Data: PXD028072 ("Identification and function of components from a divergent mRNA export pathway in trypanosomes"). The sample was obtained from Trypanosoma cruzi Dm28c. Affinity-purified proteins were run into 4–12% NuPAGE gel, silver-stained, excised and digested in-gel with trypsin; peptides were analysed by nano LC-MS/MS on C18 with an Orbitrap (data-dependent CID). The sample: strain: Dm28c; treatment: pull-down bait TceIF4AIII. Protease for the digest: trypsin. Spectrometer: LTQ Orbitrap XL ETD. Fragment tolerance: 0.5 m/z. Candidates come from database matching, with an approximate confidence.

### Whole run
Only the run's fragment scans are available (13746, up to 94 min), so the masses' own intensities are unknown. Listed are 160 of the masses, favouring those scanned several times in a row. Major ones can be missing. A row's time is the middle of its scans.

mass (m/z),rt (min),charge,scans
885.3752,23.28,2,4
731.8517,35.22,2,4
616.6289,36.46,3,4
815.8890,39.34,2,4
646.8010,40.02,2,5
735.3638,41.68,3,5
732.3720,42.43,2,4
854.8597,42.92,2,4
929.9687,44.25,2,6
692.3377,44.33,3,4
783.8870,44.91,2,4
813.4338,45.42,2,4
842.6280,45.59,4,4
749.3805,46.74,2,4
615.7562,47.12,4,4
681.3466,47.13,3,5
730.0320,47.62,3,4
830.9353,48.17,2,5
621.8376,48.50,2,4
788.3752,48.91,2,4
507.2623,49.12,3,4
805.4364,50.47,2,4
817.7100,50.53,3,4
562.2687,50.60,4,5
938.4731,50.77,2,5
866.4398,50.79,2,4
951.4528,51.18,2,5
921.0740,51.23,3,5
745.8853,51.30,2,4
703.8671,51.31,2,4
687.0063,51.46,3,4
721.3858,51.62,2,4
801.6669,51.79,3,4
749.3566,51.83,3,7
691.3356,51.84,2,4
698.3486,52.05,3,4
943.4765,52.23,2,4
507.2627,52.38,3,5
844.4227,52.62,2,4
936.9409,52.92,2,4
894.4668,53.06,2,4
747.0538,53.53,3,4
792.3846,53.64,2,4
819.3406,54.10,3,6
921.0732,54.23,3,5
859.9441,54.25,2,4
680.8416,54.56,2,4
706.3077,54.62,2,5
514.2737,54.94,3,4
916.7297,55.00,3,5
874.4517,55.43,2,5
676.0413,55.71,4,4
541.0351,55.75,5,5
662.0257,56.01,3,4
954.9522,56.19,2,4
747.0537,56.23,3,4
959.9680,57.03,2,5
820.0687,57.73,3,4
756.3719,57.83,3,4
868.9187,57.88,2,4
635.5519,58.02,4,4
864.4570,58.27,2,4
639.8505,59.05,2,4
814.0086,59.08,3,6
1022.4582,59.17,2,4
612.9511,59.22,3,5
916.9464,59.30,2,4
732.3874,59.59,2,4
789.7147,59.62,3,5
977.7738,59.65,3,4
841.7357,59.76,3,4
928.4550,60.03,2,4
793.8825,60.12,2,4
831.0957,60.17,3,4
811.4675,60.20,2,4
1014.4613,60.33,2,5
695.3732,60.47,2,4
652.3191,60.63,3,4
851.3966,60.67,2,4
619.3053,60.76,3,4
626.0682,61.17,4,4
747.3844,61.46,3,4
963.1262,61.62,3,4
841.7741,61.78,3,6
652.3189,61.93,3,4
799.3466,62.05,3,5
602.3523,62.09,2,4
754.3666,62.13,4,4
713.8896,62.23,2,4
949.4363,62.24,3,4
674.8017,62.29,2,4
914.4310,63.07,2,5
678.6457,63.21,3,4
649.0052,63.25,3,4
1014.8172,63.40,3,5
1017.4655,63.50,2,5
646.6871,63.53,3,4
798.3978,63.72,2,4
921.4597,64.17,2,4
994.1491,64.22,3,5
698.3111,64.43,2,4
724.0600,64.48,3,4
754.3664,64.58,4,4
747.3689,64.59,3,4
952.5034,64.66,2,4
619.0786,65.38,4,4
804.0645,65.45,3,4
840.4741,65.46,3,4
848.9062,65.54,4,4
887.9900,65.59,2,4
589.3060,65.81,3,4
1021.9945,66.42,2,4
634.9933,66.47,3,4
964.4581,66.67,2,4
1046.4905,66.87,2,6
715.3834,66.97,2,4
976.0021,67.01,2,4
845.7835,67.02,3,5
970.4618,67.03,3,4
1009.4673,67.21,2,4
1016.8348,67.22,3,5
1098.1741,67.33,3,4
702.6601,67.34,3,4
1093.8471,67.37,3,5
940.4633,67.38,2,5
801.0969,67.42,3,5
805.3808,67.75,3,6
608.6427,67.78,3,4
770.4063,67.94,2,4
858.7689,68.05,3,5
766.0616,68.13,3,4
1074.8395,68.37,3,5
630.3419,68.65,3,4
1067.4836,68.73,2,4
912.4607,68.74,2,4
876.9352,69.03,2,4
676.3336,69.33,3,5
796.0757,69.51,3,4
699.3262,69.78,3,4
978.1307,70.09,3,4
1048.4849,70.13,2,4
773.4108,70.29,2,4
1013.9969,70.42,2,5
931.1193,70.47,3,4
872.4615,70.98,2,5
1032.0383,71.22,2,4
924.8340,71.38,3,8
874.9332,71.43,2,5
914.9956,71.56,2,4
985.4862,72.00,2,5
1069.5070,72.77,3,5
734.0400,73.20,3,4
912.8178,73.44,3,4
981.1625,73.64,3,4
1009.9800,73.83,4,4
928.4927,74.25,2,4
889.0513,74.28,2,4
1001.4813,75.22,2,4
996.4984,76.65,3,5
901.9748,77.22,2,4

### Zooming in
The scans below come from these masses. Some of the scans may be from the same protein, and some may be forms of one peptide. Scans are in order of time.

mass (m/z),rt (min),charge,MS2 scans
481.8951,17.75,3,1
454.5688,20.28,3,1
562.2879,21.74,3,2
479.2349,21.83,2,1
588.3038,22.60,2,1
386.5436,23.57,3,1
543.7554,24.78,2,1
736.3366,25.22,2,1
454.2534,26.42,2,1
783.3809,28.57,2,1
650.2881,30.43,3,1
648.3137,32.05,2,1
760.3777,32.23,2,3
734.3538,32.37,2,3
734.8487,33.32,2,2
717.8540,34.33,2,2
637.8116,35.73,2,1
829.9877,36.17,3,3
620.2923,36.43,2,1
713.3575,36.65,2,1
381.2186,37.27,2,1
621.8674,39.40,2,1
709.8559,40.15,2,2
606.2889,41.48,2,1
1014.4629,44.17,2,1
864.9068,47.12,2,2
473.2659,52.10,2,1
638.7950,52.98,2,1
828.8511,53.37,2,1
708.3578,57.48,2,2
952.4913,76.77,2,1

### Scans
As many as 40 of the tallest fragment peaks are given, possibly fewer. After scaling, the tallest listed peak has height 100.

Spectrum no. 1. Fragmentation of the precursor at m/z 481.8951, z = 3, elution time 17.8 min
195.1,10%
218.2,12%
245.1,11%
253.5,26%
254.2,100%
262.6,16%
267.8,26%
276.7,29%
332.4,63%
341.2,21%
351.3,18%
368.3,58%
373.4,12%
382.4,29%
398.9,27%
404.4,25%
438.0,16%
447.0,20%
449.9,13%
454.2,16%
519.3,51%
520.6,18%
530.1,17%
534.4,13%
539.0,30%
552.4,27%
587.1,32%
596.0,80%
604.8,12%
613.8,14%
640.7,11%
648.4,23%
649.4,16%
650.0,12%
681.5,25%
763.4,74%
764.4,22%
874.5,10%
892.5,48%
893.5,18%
First choice: RPNPSEDEDSVAK
Confidence: very strong
Identified fragments:
* 254.2 = b2
* 596.0 = y11²⁺
* 763.4 = y7
* 332.4 = b6-H2O²⁺
* 368.3 = b3
* 519.3 = y5
* 892.5 = y8
* 539.0 = y10²⁺
* 382.4 = y7²⁺
* 276.7 = b5²⁺
* 398.9 = b7²⁺
* 552.4 = b5
* 404.4 = y4
* 681.5 = b6
* 648.4 = y6
* 764.4 = y7 M+1
* 341.2 = b6²⁺
* 447.0 = y8²⁺
* 893.5 = y8 M+1
* 613.8 = b11²⁺
* 534.4 = b5-H2O
* 604.8 = b11-H2O²⁺
* 218.2 = y2
* 373.4 = y7-H2O²⁺

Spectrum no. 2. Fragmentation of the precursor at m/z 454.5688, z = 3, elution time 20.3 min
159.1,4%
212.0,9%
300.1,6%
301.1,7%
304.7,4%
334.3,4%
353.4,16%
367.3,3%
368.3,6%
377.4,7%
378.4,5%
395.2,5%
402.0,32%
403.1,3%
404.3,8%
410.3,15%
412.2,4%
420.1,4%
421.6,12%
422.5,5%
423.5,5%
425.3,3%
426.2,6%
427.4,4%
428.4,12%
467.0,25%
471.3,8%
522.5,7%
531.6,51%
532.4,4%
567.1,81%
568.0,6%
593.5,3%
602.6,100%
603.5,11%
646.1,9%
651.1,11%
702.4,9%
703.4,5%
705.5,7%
First choice: ASAAEINPHPAQR
Confidence: very strong
Identified fragments:
* 602.6 = y11²⁺
* 567.1 = y10²⁺
* 531.6 = y9²⁺
* 402.0 = y11³⁺
* 467.0 = y8²⁺
* 353.4 = y6²⁺
* 410.3 = y7²⁺
* 646.1 = y12²⁺
* 212.0 = b3-H2O
* 471.3 = y4
* 301.1 = b4
* 705.5 = y6
* 412.2 = b5-H2O
* 159.1 = b2

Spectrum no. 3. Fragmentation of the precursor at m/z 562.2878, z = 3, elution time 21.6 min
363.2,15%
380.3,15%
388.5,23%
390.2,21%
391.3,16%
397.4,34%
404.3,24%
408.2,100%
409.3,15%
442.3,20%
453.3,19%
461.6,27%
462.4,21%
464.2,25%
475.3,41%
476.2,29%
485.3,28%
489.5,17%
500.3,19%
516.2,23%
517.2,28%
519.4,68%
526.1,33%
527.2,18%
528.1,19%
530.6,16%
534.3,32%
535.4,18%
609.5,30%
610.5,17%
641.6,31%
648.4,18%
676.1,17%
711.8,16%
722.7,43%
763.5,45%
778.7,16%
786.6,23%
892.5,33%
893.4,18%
Compared with scan 1, the neutral mass is about 241.18 Da heavier. Shared peaks include that scan's y4, y5, y6, y7 and y8. Moved by the same mass, divided by the ion's charge: scan 1's b3 to 609.5 (b5 here), b5²⁺ to 397.4 (b7²⁺ here).
First choice: LKRPNPSEDEDSVAK
Confidence: very strong
Identified fragments:
* 519.4 = y5
* 763.5 = y7
* 722.7 = y13²⁺
* 397.4 = b7²⁺
* 892.5 = y8
* 641.6 = b11²⁺
* 609.5 = b5
* 404.3 = y4
* 786.6 = y14²⁺
* 388.5 = b7-H2O²⁺
* 648.4 = y6
* 893.4 = y8 M+1
* 676.1 = b12-H2O²⁺

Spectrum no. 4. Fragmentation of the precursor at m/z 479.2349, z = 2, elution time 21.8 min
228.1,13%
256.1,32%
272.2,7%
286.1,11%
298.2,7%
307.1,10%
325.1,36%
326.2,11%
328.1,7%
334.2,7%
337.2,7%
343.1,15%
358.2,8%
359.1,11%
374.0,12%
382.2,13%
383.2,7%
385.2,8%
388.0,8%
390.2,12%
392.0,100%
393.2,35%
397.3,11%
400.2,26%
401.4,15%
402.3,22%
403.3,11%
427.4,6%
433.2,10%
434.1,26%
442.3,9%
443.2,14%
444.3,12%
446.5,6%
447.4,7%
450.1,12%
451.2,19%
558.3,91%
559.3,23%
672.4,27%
First choice: GDLNPAGDAK
Confidence: strong
Identified fragments:
* 558.3 = y6
* 672.4 = y7
* 400.2 = b4
* 559.3 = y6 M+1
* 443.2 = y5-H2O
* 382.2 = b4-H2O
* 390.2 = y4
* 286.1 = b3

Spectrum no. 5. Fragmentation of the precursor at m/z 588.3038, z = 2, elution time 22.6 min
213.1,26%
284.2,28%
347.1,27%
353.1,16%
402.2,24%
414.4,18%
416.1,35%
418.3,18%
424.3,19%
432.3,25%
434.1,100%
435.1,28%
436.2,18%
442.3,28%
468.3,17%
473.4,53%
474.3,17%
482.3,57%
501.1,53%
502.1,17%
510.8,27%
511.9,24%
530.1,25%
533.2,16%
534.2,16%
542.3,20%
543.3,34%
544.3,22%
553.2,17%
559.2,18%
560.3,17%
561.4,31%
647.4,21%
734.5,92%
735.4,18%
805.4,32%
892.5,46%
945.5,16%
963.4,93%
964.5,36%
First choice: VLASASNDGSVR
Confidence: very strong
Identified fragments:
* 963.4 = y10
* 734.5 = y7
* 482.3 = y10²⁺
* 892.5 = y9
* 964.5 = y10 M+1
* 805.4 = y8
* 284.2 = b3
* 442.3 = b5
* 213.1 = b2
* 647.4 = y6
* 424.3 = b5-H2O
* 735.4 = y7 M+1
* 418.3 = y4
* 414.4 = a5
* 353.1 = b4-H2O
* 945.5 = y10-H2O
* 533.2 = y5

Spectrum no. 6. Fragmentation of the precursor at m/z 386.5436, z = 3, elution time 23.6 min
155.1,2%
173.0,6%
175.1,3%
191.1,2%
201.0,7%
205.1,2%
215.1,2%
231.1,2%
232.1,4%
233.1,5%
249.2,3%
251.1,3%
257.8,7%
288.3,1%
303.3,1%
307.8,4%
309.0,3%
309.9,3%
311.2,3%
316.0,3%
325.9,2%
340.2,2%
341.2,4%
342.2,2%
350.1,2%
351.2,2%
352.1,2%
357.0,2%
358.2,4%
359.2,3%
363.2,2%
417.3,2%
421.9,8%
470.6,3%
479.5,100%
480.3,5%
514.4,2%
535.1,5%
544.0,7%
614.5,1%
First choice: AEDVEPTLKR
Confidence: strong
Identified fragments:
* 479.5 = y8²⁺
* 421.9 = y7²⁺
* 201.0 = b2
* 173.0 = a2
* 307.8 = y5²⁺
* 175.1 = y1
* 316.0 = b3

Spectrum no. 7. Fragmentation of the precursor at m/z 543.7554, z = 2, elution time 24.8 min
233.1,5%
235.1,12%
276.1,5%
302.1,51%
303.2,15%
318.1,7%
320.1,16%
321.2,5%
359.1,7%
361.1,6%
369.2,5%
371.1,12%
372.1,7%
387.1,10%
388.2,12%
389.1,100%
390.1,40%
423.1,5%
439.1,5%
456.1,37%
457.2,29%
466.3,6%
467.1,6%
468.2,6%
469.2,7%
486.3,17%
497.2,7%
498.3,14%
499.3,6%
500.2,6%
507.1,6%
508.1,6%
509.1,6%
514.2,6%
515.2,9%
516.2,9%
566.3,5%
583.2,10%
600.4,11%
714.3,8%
First choice: EGDANNPLEK
Confidence: very strong
Identified fragments:
* 389.1 = y3
* 302.1 = b3
* 486.3 = y4
* 371.1 = y3-H2O
* 600.4 = y5
* 583.2 = b6-H2O
* 714.3 = y6
* 276.1 = y2

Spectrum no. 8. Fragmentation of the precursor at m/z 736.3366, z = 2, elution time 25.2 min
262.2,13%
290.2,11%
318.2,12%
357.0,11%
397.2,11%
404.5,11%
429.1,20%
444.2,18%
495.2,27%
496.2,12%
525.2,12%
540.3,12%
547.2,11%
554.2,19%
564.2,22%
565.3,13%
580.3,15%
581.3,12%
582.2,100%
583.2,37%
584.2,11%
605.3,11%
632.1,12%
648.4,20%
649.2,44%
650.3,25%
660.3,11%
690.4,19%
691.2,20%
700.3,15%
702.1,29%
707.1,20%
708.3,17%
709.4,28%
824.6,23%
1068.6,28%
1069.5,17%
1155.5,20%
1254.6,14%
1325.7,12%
Relative to scan 1, the neutral mass is about 28.00 Da heavier. The peaks in common include scan 1's y4 and y6. Shifted by that mass: that scan's b5 to 580.3, b6 to 709.4.
First choice: RPNPS[+27.9949]EDEDSVAK
Confidence: weak
Also possible: [+27.9949]-RPNPSEDEDSVAK (very weak)
Localization is not certain.
Identified fragments (first sequence):
* 649.2 = y12-H2O²⁺
* 709.4 = b6
* 1068.6 = b9
* 824.6 = b7
* 648.4 = y6
* 1155.5 = b10
* 1069.5 = b9 M+1
* 580.3 = b5
* 1254.6 = b11
* 1325.7 = b12
* 404.5 = y4

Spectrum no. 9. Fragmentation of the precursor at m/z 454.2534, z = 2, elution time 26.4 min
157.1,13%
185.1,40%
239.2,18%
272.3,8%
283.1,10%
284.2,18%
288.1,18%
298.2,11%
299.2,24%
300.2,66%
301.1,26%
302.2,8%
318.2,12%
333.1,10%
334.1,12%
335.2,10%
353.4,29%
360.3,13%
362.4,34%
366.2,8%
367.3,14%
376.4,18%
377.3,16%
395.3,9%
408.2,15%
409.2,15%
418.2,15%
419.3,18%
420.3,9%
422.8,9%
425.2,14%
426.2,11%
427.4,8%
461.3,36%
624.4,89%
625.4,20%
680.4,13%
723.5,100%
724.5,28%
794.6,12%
First choice: IAVYTNAR
Confidence: very strong
Identified fragments:
* 723.5 = y6
* 624.4 = y5
* 185.1 = b2
* 461.3 = y4
* 362.4 = y6²⁺
* 724.5 = y6 M+1
* 625.4 = y5 M+1
* 284.2 = b3
* 360.3 = y3
* 794.6 = y7

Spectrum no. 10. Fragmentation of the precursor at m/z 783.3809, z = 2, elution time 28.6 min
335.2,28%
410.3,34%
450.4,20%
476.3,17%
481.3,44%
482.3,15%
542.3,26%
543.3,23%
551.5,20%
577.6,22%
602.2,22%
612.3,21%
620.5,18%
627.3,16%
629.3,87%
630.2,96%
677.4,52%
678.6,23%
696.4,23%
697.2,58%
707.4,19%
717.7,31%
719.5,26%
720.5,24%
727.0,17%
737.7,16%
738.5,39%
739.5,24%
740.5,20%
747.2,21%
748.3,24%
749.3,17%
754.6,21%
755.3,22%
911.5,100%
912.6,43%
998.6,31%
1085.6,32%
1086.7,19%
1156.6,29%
First choice: [-17.0265]-QVAQASSPHGGIDSTK
Confidence: very strong
Identified fragments:
* 911.5 = y9
* 677.4 = y7
* 481.3 = b5
* 912.6 = y9 M+1
* 410.3 = b4
* 1085.6 = y11
* 998.6 = y10
* 1156.6 = y12
* 335.2 = y3
* 450.4 = y4
* 1086.7 = y11 M+1
* 620.5 = y6
* 627.3 = a7
* 482.3 = b5 M+1

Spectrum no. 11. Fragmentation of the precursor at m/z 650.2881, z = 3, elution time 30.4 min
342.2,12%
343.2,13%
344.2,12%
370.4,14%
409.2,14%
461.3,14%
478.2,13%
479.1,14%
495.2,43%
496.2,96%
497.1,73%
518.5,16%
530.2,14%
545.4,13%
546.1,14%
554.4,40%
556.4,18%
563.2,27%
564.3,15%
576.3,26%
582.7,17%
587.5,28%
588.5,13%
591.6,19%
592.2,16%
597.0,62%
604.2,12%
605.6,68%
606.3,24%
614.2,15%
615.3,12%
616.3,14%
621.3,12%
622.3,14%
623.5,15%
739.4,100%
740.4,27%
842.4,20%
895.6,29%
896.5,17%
First choice: GTAGEHSDSPDGVYDISNK
Confidence: strong
Identified fragments:
* 739.4 = y6
* 605.6 = b13²⁺
* 597.0 = b13-H2O²⁺
* 554.4 = y10²⁺
* 895.6 = y8
* 740.4 = y6 M+1
* 576.3 = y5
* 842.4 = b9
* 556.4 = b12²⁺
* 896.5 = y8 M+1
* 461.3 = y4
* 370.4 = y6²⁺
* 622.3 = b7-H2O

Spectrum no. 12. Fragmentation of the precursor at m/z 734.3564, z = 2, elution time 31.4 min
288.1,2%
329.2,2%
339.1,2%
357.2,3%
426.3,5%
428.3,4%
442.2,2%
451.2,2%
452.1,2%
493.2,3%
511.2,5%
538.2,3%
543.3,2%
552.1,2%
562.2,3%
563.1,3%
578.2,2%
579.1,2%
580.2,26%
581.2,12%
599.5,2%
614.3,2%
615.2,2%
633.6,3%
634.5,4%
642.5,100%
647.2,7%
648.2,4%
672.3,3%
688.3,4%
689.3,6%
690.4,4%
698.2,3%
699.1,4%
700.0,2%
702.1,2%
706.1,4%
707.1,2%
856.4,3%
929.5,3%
First choice: ALPQEEQEDVGPR
Confidence: very strong
Identified fragments:
* 642.5 = y11²⁺
* 511.2 = a5
* 699.1 = y12²⁺
* 428.3 = y4
* 672.3 = y6
* 929.5 = y8
* 329.2 = y3
* 543.3 = y5

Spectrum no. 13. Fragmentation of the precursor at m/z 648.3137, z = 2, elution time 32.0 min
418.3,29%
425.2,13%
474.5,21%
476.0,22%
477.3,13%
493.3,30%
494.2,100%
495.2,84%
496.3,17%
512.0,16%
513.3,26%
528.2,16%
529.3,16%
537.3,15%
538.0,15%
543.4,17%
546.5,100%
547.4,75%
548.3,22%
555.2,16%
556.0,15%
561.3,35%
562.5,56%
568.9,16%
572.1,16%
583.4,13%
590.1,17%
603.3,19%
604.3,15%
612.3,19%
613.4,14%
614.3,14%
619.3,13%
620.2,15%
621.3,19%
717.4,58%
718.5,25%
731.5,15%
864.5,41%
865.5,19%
First choice: VSSGTFAVEQDR
Confidence: very strong
Identified fragments:
* 717.4 = y6
* 864.5 = y7
* 561.3 = b6-H2O
* 418.3 = y3
* 718.5 = y6 M+1
* 865.5 = y7 M+1
* 512.0 = y9²⁺
* 731.5 = b8-H2O

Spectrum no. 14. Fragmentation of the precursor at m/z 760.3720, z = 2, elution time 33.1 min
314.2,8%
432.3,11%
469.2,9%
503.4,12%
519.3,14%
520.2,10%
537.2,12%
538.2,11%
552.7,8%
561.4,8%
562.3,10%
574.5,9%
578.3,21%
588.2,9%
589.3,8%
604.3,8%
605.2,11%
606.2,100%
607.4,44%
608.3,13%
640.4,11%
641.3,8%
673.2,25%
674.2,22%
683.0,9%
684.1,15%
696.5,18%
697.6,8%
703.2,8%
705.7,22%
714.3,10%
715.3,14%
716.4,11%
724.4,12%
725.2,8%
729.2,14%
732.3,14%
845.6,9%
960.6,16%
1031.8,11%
First choice: ATSASAADAEAAAVSAR
Confidence: strong
Identified fragments:
* 960.6 = y10
* 503.4 = y5
* 432.3 = y4
* 1031.8 = y11
* 574.5 = y6
* 845.6 = y9

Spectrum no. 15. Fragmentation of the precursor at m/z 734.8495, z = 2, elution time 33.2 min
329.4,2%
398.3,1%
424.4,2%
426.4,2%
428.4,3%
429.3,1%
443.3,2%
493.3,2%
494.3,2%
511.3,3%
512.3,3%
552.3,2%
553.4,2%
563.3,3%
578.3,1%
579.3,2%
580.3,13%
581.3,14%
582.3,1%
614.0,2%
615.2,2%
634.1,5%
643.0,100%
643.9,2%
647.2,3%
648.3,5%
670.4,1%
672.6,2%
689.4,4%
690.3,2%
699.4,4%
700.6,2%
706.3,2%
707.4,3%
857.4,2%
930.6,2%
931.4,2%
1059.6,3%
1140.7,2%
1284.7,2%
First choice: ALPQEEEEDVGPR
Confidence: very strong
Identified fragments:
* 643.0 = y11²⁺
* 634.1 = y11-H2O²⁺
* 699.4 = y12²⁺
* 428.4 = y4
* 1059.6 = y9
* 511.3 = a5
* 1140.7 = b10
* 329.4 = y3
* 672.6 = y6

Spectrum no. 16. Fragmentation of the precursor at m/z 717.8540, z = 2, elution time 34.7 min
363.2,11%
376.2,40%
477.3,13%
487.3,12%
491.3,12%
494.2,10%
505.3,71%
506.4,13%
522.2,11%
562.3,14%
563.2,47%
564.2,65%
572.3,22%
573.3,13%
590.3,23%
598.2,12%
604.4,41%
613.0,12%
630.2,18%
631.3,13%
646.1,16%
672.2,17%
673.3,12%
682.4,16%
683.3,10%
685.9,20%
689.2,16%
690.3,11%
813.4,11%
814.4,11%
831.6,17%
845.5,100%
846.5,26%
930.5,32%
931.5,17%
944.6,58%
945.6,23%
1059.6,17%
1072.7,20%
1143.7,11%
First choice: unknown

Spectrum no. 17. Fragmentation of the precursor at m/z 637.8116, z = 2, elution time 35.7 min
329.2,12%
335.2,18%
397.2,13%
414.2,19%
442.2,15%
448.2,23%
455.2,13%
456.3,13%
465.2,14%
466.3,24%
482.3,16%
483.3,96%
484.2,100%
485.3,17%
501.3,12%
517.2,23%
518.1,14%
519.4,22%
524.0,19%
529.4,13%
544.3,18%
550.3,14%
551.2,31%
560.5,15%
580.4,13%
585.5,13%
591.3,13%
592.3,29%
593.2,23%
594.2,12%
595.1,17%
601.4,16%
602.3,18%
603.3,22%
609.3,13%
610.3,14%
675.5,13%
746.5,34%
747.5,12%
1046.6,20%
First choice: VENGELNALC[+57.0215]R
Confidence: very strong
Identified fragments:
* 746.5 = y6
* 448.2 = y3
* 519.4 = y4
* 1046.6 = y9
* 524.0 = y9²⁺
* 335.2 = y2
* 529.4 = b5
* 501.3 = a5 or y4-H2O
* 747.5 = y6 M+1

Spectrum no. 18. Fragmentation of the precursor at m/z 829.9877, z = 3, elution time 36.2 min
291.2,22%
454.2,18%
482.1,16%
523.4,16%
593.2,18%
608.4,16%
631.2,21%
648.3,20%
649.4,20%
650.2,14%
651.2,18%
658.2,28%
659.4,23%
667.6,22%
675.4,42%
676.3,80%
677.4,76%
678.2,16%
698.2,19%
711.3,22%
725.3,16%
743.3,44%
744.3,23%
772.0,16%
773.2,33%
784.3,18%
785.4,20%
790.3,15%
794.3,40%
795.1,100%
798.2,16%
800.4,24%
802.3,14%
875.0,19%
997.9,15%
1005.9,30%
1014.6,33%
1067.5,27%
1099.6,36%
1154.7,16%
First choice: DGTGKGDEDNDDDSDDDNFGLSGK
Confidence: strong
Identified fragments:
* 743.3 = b8-NH3
* 1099.6 = b21²⁺
* 1014.6 = b19²⁺
* 1067.5 = y10
* 744.3 = b8-NH3 M+1
* 291.2 = y3
* 711.3 = b14²⁺
* 667.6 = b13²⁺
* 631.2 = b7
* 1154.7 = y11
* 608.4 = y6

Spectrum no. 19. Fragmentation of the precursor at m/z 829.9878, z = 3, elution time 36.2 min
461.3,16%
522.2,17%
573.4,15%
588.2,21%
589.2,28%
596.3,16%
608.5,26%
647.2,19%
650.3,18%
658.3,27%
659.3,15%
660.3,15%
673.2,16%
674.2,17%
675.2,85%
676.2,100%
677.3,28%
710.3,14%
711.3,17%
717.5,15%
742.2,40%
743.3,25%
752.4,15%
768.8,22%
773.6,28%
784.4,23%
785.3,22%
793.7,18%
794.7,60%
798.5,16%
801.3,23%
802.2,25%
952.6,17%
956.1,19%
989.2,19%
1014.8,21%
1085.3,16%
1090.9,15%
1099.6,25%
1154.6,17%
The same precursor as scan 18 and at about the same time. Recurring here: that scan's b14²⁺, y6 and y11.
First choice: DGTGKGDEDNDDDSDDDNFGLSGK
Confidence: strong
Identified fragments:
* 742.2 = b8-H2O
* 608.5 = y6
* 743.3 = b8-H2O M+1
* 768.8 = b15²⁺
* 711.3 = b14²⁺
* 952.6 = y9
* 1154.6 = y11
* 461.3 = y5

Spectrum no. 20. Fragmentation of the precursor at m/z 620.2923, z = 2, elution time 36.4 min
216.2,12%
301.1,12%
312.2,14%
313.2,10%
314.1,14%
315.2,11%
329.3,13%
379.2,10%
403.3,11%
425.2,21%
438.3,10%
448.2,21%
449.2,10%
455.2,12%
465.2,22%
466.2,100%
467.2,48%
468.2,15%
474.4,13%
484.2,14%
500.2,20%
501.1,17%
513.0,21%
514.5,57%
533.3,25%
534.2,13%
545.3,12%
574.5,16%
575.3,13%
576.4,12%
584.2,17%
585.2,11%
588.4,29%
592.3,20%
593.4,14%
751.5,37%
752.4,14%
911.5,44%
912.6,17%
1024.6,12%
First choice: TNIC[+57.0215]YNALDR
Confidence: very strong
Identified fragments:
* 911.5 = y7
* 751.5 = y6
* 588.4 = y5
* 513.0 = y8²⁺
* 912.6 = y7 M+1
* 752.4 = y6 M+1
* 312.2 = b3-NH3
* 329.3 = b3
* 474.4 = y4
* 1024.6 = y8
* 216.2 = b2
* 301.1 = a3
* 403.3 = y3

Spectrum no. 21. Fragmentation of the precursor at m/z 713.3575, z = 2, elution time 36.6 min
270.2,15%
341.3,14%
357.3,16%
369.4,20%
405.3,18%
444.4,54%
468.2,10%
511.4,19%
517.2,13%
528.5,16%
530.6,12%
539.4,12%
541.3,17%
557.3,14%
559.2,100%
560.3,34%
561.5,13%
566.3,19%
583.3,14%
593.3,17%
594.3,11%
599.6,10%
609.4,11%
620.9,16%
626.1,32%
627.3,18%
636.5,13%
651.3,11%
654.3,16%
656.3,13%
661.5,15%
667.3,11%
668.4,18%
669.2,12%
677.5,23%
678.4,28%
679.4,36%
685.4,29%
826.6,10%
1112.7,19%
First choice: NAGAGDNIPGDVVAR
Confidence: very strong
Identified fragments:
* 559.2 = y5
* 444.4 = y4
* 560.3 = y5 M+1
* 1112.7 = y11
* 541.3 = y5-H2O
* 357.3 = y7²⁺
* 620.9 = y13²⁺
* 528.5 = y10²⁺
* 583.3 = b7-NH3 or y12-H2O²⁺
* 656.3 = y14²⁺
* 826.6 = y8
* 468.2 = b6-H2O

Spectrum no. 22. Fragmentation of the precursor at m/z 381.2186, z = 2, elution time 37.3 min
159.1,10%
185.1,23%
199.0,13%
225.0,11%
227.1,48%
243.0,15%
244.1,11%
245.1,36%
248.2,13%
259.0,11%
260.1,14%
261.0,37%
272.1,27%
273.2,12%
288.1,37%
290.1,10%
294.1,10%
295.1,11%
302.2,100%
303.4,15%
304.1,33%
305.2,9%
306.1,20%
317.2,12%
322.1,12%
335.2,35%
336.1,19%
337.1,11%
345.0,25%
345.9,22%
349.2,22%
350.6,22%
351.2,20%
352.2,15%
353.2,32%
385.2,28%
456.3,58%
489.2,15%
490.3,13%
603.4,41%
First choice: ASFALPR
Confidence: strong
Identified fragments:
* 302.2 = y5²⁺
* 456.3 = y4
* 603.4 = y5
* 288.1 = b3-H2O
* 385.2 = y3
* 272.1 = y2
* 306.1 = b3
* 159.1 = b2

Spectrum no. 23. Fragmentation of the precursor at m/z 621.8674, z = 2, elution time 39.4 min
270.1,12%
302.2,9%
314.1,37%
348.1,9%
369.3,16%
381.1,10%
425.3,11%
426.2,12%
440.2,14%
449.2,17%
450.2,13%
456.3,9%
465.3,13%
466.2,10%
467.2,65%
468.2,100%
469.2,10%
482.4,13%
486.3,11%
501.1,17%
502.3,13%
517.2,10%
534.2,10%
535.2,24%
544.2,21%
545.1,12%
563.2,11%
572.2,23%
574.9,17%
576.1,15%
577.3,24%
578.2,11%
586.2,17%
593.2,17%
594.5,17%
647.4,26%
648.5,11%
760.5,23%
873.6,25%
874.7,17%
First choice: TPAVILPTSTNK via the M+1 peak
Confidence: weak
Identified fragments:
* 647.4 = y6
* 873.6 = y8
* 760.5 = y7
* 874.7 = y8 M+1
* 449.2 = y4
* 369.3 = b4
* 482.4 = b5
* 270.1 = b3
* 648.5 = y6 M+1

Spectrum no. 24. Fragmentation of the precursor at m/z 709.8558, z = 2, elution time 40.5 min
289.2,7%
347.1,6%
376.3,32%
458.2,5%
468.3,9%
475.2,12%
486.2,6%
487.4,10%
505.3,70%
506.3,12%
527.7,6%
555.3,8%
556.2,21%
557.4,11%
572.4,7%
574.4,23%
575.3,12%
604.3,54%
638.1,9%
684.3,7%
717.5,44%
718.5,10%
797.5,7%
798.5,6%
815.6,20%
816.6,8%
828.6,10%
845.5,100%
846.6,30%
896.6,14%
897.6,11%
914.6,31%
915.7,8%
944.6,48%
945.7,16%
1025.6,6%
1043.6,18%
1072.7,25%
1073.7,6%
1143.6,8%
First choice: no confident match

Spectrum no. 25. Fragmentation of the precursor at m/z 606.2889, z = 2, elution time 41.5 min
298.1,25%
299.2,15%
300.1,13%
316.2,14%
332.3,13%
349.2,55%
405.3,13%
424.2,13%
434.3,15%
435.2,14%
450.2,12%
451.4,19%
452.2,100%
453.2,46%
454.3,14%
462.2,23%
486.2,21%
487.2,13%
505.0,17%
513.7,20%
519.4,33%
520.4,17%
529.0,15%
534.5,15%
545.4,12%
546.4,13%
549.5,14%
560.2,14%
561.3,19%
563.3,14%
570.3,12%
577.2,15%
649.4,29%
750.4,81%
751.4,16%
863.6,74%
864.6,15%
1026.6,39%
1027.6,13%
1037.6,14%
First choice: NAYLTDEVMR
Confidence: very strong
Identified fragments:
* 750.4 = y6
* 863.6 = y7
* 349.2 = b3
* 1026.6 = y8
* 649.4 = y5
* 462.2 = b4
* 751.4 = y6 M+1
* 534.5 = y4
* 434.3 = a4
* 864.6 = y7 M+1
* 549.5 = y9²⁺
* 563.3 = b5
* 1037.6 = b9
* 1027.6 = y8 M+1
* 405.3 = y3
* 332.3 = b3-NH3
* 546.4 = b5-NH3
* 545.4 = b5-H2O

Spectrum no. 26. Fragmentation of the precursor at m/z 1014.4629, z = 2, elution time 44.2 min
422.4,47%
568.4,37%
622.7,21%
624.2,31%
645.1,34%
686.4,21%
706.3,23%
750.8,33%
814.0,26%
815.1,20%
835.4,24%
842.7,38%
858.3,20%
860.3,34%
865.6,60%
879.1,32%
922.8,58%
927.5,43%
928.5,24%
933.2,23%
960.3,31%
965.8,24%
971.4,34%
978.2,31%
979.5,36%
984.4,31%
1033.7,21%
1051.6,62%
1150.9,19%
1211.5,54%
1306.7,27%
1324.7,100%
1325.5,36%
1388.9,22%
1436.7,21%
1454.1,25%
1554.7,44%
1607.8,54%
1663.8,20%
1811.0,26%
First choice: TAVMATEGSEEGDQSLGFAK
Confidence: very strong
Identified fragments:
* 1324.7 = y13
* 1051.6 = y10
* 865.6 = y8
* 922.8 = y9
* 422.4 = y4
* 1554.7 = y15
* 1325.5 = y13 M+1
* 750.8 = y7
* 879.1 = y17²⁺
* 1306.7 = y13-H2O
* 1811.0 = b18
* 686.4 = b7-H2O
* 1436.7 = y14-NH3
* 622.7 = y6
* 1033.7 = y10-H2O
* 1663.8 = b17

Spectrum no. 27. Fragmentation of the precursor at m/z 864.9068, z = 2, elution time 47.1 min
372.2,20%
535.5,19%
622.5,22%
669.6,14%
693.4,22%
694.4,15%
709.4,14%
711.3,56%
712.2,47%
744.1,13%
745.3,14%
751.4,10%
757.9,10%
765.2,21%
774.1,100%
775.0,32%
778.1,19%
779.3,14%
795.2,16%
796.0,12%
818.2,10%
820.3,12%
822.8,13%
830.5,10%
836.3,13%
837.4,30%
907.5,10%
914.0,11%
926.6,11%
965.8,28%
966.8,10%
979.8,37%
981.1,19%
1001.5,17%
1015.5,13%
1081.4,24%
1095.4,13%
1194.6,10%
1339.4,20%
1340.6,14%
First choice: [-17.0265]-QAPPSADTAGDLSYPQK
Confidence: strong
Identified fragments:
* 774.1 = y15²⁺
* 622.5 = y5
* 372.2 = y3
* 535.5 = y4 or b6
* 907.5 = y8
* 751.4 = b8
* 1194.6 = y11 or b13

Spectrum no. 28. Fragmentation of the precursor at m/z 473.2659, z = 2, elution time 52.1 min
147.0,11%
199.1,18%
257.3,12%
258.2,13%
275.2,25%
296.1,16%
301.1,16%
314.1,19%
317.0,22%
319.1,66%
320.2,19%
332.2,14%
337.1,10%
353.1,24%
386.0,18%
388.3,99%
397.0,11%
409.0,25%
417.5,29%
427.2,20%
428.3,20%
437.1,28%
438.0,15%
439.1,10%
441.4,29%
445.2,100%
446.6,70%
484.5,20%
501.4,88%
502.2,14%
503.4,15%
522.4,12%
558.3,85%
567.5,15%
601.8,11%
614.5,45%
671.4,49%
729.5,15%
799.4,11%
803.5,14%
First choice: [+27.9949]-STDLLLQK
Confidence: moderate
Also possible: S[+27.9949]TDLLLQK (very weak)
Localization is not certain.
Identified fragments (first sequence):
* 445.2 = b4
* 388.3 = y3
* 501.4 = y4
* 558.3 = b5
* 671.4 = b6
* 614.5 = y5
* 275.2 = y2
* 427.2 = b4-H2O
* 314.1 = b3-H2O
* 199.1 = b2-H2O
* 729.5 = y6
* 502.2 = y4 M+1
* 332.2 = b3
* 258.2 = y2-NH3
* 257.3 = y2-H2O
* 799.4 = b7
* 147.0 = y1

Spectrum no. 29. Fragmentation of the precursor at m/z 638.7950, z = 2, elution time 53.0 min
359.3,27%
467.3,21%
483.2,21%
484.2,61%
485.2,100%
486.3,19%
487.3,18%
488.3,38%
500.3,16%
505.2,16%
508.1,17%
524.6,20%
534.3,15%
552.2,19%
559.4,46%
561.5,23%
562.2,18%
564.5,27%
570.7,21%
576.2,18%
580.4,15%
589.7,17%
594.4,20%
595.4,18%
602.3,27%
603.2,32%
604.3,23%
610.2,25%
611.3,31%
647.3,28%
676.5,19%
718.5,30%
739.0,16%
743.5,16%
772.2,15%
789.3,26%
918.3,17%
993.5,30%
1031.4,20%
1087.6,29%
First choice: [+42.0106]-M[+15.9949]DDNLAAEIAR
Confidence: very strong
Identified fragments:
* 559.4 = y5
* 488.3 = y4
* 718.5 = b6
* 1087.6 = y10
* 647.3 = b5
* 359.3 = y3
* 789.3 = b7
* 1031.4 = b9
* 918.3 = b8
* 743.5 = y7
* 772.2 = b7-NH3
* 534.3 = b4

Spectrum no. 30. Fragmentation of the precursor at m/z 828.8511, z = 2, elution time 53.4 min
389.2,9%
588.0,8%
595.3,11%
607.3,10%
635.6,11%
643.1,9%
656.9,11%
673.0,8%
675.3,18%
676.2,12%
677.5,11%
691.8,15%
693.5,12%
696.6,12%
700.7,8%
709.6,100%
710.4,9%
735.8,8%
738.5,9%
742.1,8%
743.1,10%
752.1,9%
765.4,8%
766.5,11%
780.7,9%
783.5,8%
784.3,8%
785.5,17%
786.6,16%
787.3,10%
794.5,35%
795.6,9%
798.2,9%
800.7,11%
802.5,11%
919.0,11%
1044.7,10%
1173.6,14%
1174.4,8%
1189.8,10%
First choice: [-17.0265]-QQPFGAM[+15.9949]DSTSAFDR
Confidence: strong
Identified fragments:
* 709.6 = y13²⁺
* 1173.6 = y11
* 696.6 = y6
* 595.3 = y5 or b6-NH3
* 766.5 = y7-NH3
* 783.5 = y7
* 1174.4 = y11 M+1
* 765.4 = y7-H2O

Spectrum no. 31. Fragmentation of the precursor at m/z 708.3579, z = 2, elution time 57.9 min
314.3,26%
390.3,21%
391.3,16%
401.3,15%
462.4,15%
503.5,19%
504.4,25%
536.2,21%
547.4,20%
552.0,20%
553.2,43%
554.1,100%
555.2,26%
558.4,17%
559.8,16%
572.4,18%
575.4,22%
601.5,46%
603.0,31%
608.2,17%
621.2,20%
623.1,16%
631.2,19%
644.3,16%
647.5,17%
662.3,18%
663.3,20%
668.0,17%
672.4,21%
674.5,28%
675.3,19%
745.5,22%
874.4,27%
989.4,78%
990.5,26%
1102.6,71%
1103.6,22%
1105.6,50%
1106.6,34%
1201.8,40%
First choice: unassigned

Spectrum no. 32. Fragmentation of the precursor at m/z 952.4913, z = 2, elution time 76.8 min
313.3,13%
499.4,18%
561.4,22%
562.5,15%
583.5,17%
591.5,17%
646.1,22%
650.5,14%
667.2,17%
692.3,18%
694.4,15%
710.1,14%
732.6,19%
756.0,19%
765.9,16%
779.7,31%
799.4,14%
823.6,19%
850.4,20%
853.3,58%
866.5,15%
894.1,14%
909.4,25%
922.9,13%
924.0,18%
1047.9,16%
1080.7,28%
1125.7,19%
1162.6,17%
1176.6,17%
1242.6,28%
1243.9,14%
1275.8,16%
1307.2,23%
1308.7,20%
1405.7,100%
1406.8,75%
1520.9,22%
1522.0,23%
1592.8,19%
First choice: AQLADPDLSDVFASLVSR
Confidence: strong
Identified fragments:
* 1405.7 = y13
* 1406.8 = y13 M+1
* 853.3 = y16²⁺
* 779.7 = y7
* 1080.7 = y10
* 1522.0 = y14 M+1
* 646.1 = y12-H2O²⁺
* 1520.9 = y14
* 561.4 = y5
* 1308.7 = y12
* 1125.7 = b11
* 499.4 = b5
* 694.4 = b7-NH3
* 313.3 = b3

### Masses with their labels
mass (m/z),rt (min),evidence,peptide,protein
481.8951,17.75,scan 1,RPNPSEDEDSVAK,40S ribosomal protein S7 (A0A7J6Y0R0)
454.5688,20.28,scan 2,ASAAEINPHPAQR,a variant or close relative of RRM domain-containing protein (A0A2V2VAH9)
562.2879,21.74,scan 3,LKRPNPSEDEDSVAK,40S ribosomal protein S7 (A0A7J6Y0R0)
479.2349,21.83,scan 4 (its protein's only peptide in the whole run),GDLNPAGDAK,Phospholipase B-like (V5BL53) (rests on one peptide)
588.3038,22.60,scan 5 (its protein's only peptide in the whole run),VLASASNDGSVR,U3 small nucleolar RNA-associated protein 13 C-terminal domain-containing protein (V5BSU7) (rests on one peptide)
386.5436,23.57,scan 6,AEDVEPTLKR,H(+)-exporting diphosphatase (V5BFF6)
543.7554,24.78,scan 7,EGDANNPLEK,H(+)-exporting diphosphatase (V5BFF6)
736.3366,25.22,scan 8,RPNPS[+27.9949]EDEDSVAK (uncertain),"40S ribosomal protein S7 (A0A7J6Y0R0), if the peptide is right"
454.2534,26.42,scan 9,IAVYTNAR,H(+)-exporting diphosphatase (V5BFF6)
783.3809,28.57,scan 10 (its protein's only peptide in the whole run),[-17.0265]-QVAQASSPHGGIDSTK,Helicase (V5BTH4) (rests on one peptide)
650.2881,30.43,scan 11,GTAGEHSDSPDGVYDISNK,Arginine kinase (O96507)
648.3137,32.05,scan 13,VSSGTFAVEQDR,C2 domain-containing protein (V5BG00)
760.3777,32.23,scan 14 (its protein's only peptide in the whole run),ATSASAADAEAAAVSAR,Mitochondrial DNA primase (V5D725) (rests on one peptide)
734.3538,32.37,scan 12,ALPQEEQEDVGPR,Putative microtubule-associated protein (A0A2V2VNZ1)
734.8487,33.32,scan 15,ALPQEEEEDVGPR,Putative microtubule-associated protein (A0A2V2VNZ1)
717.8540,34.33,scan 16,unknown,-
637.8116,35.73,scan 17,VENGELNALC[+57.0215]R,Uncharacterized protein (V5BYJ2)
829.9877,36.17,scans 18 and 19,DGTGKGDEDNDDDSDDDNFGLSGK,Uncharacterized protein (A0A2V2V1X5)
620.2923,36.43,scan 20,TNIC[+57.0215]YNALDR,Acetyl-coenzyme A synthetase (V5ASG2)
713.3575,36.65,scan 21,NAGAGDNIPGDVVAR,C2 domain-containing protein (V5BG00)
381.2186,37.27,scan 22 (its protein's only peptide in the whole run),ASFALPR,Putative spermidine synthase (A0A2V2UPI9) (rests on one peptide)
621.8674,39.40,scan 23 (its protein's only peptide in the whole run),TPAVILPTSTNK via the M+1 peak (only a guess),"Putative tubulin cofactor C domain-containing protein RP2 (A0A2V2W243), if the peptide is right (rests on one peptide)"
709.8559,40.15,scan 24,unknown,-
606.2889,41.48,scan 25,NAYLTDEVMR,H(+)-exporting diphosphatase (V5BFF6)
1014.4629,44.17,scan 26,TAVMATEGSEEGDQSLGFAK,H(+)-exporting diphosphatase (V5BFF6)
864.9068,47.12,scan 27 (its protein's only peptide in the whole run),[-17.0265]-QAPPSADTAGDLSYPQK,Succinate dehydrogenase flavoprotein subunit (V5BR79) (rests on one peptide)
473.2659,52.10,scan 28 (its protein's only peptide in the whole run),[+27.9949]-STDLLLQK (site uncertain),Histone H3 (V5BEW0) (rests on one peptide)
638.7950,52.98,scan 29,[+42.0106]-M[+15.9949]DDNLAAEIAR,RRM domain-containing protein (A0A2V2VAH9)
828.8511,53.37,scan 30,[-17.0265]-QQPFGAM[+15.9949]DSTSAFDR,RRM domain-containing protein (A0A2V2VAH9)
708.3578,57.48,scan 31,unknown,-
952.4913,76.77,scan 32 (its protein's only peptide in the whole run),AQLADPDLSDVFASLVSR,MI domain-containing protein (V5DNB7) (rests on one peptide)

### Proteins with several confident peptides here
- Scans 1 and 3: 2 peptides of 40S ribosomal protein S7 (ECC02_006638, A0A7J6Y0R0). These scans cover residues 99-113 of its 288 residues. Scan 8 may belong here too.
- Scans 2, 29 and 30: 3 peptides of RRM domain-containing protein (C4B63_32g272, A0A2V2VAH9) or of its close relatives.
- Scans 6, 7, 9, 25 and 26: 5 peptides of H(+)-exporting diphosphatase (TCDM_04844, V5BFF6). These scans cover residues 48-57, 112-121, 205-232 and 407-416 of its 814 residues.
- Scans 12 and 15: 2 peptides of Putative microtubule-associated protein (C4B63_14g246, A0A2V2VNZ1). These scans cover residues 1190-1202 and 1570-1582 of its 2011 residues.
- Scans 13 and 21: 2 peptides of C2 domain-containing protein (TCDM_06709, V5BG00). These scans cover residues 534-545 and 729-743 of its 935 residues.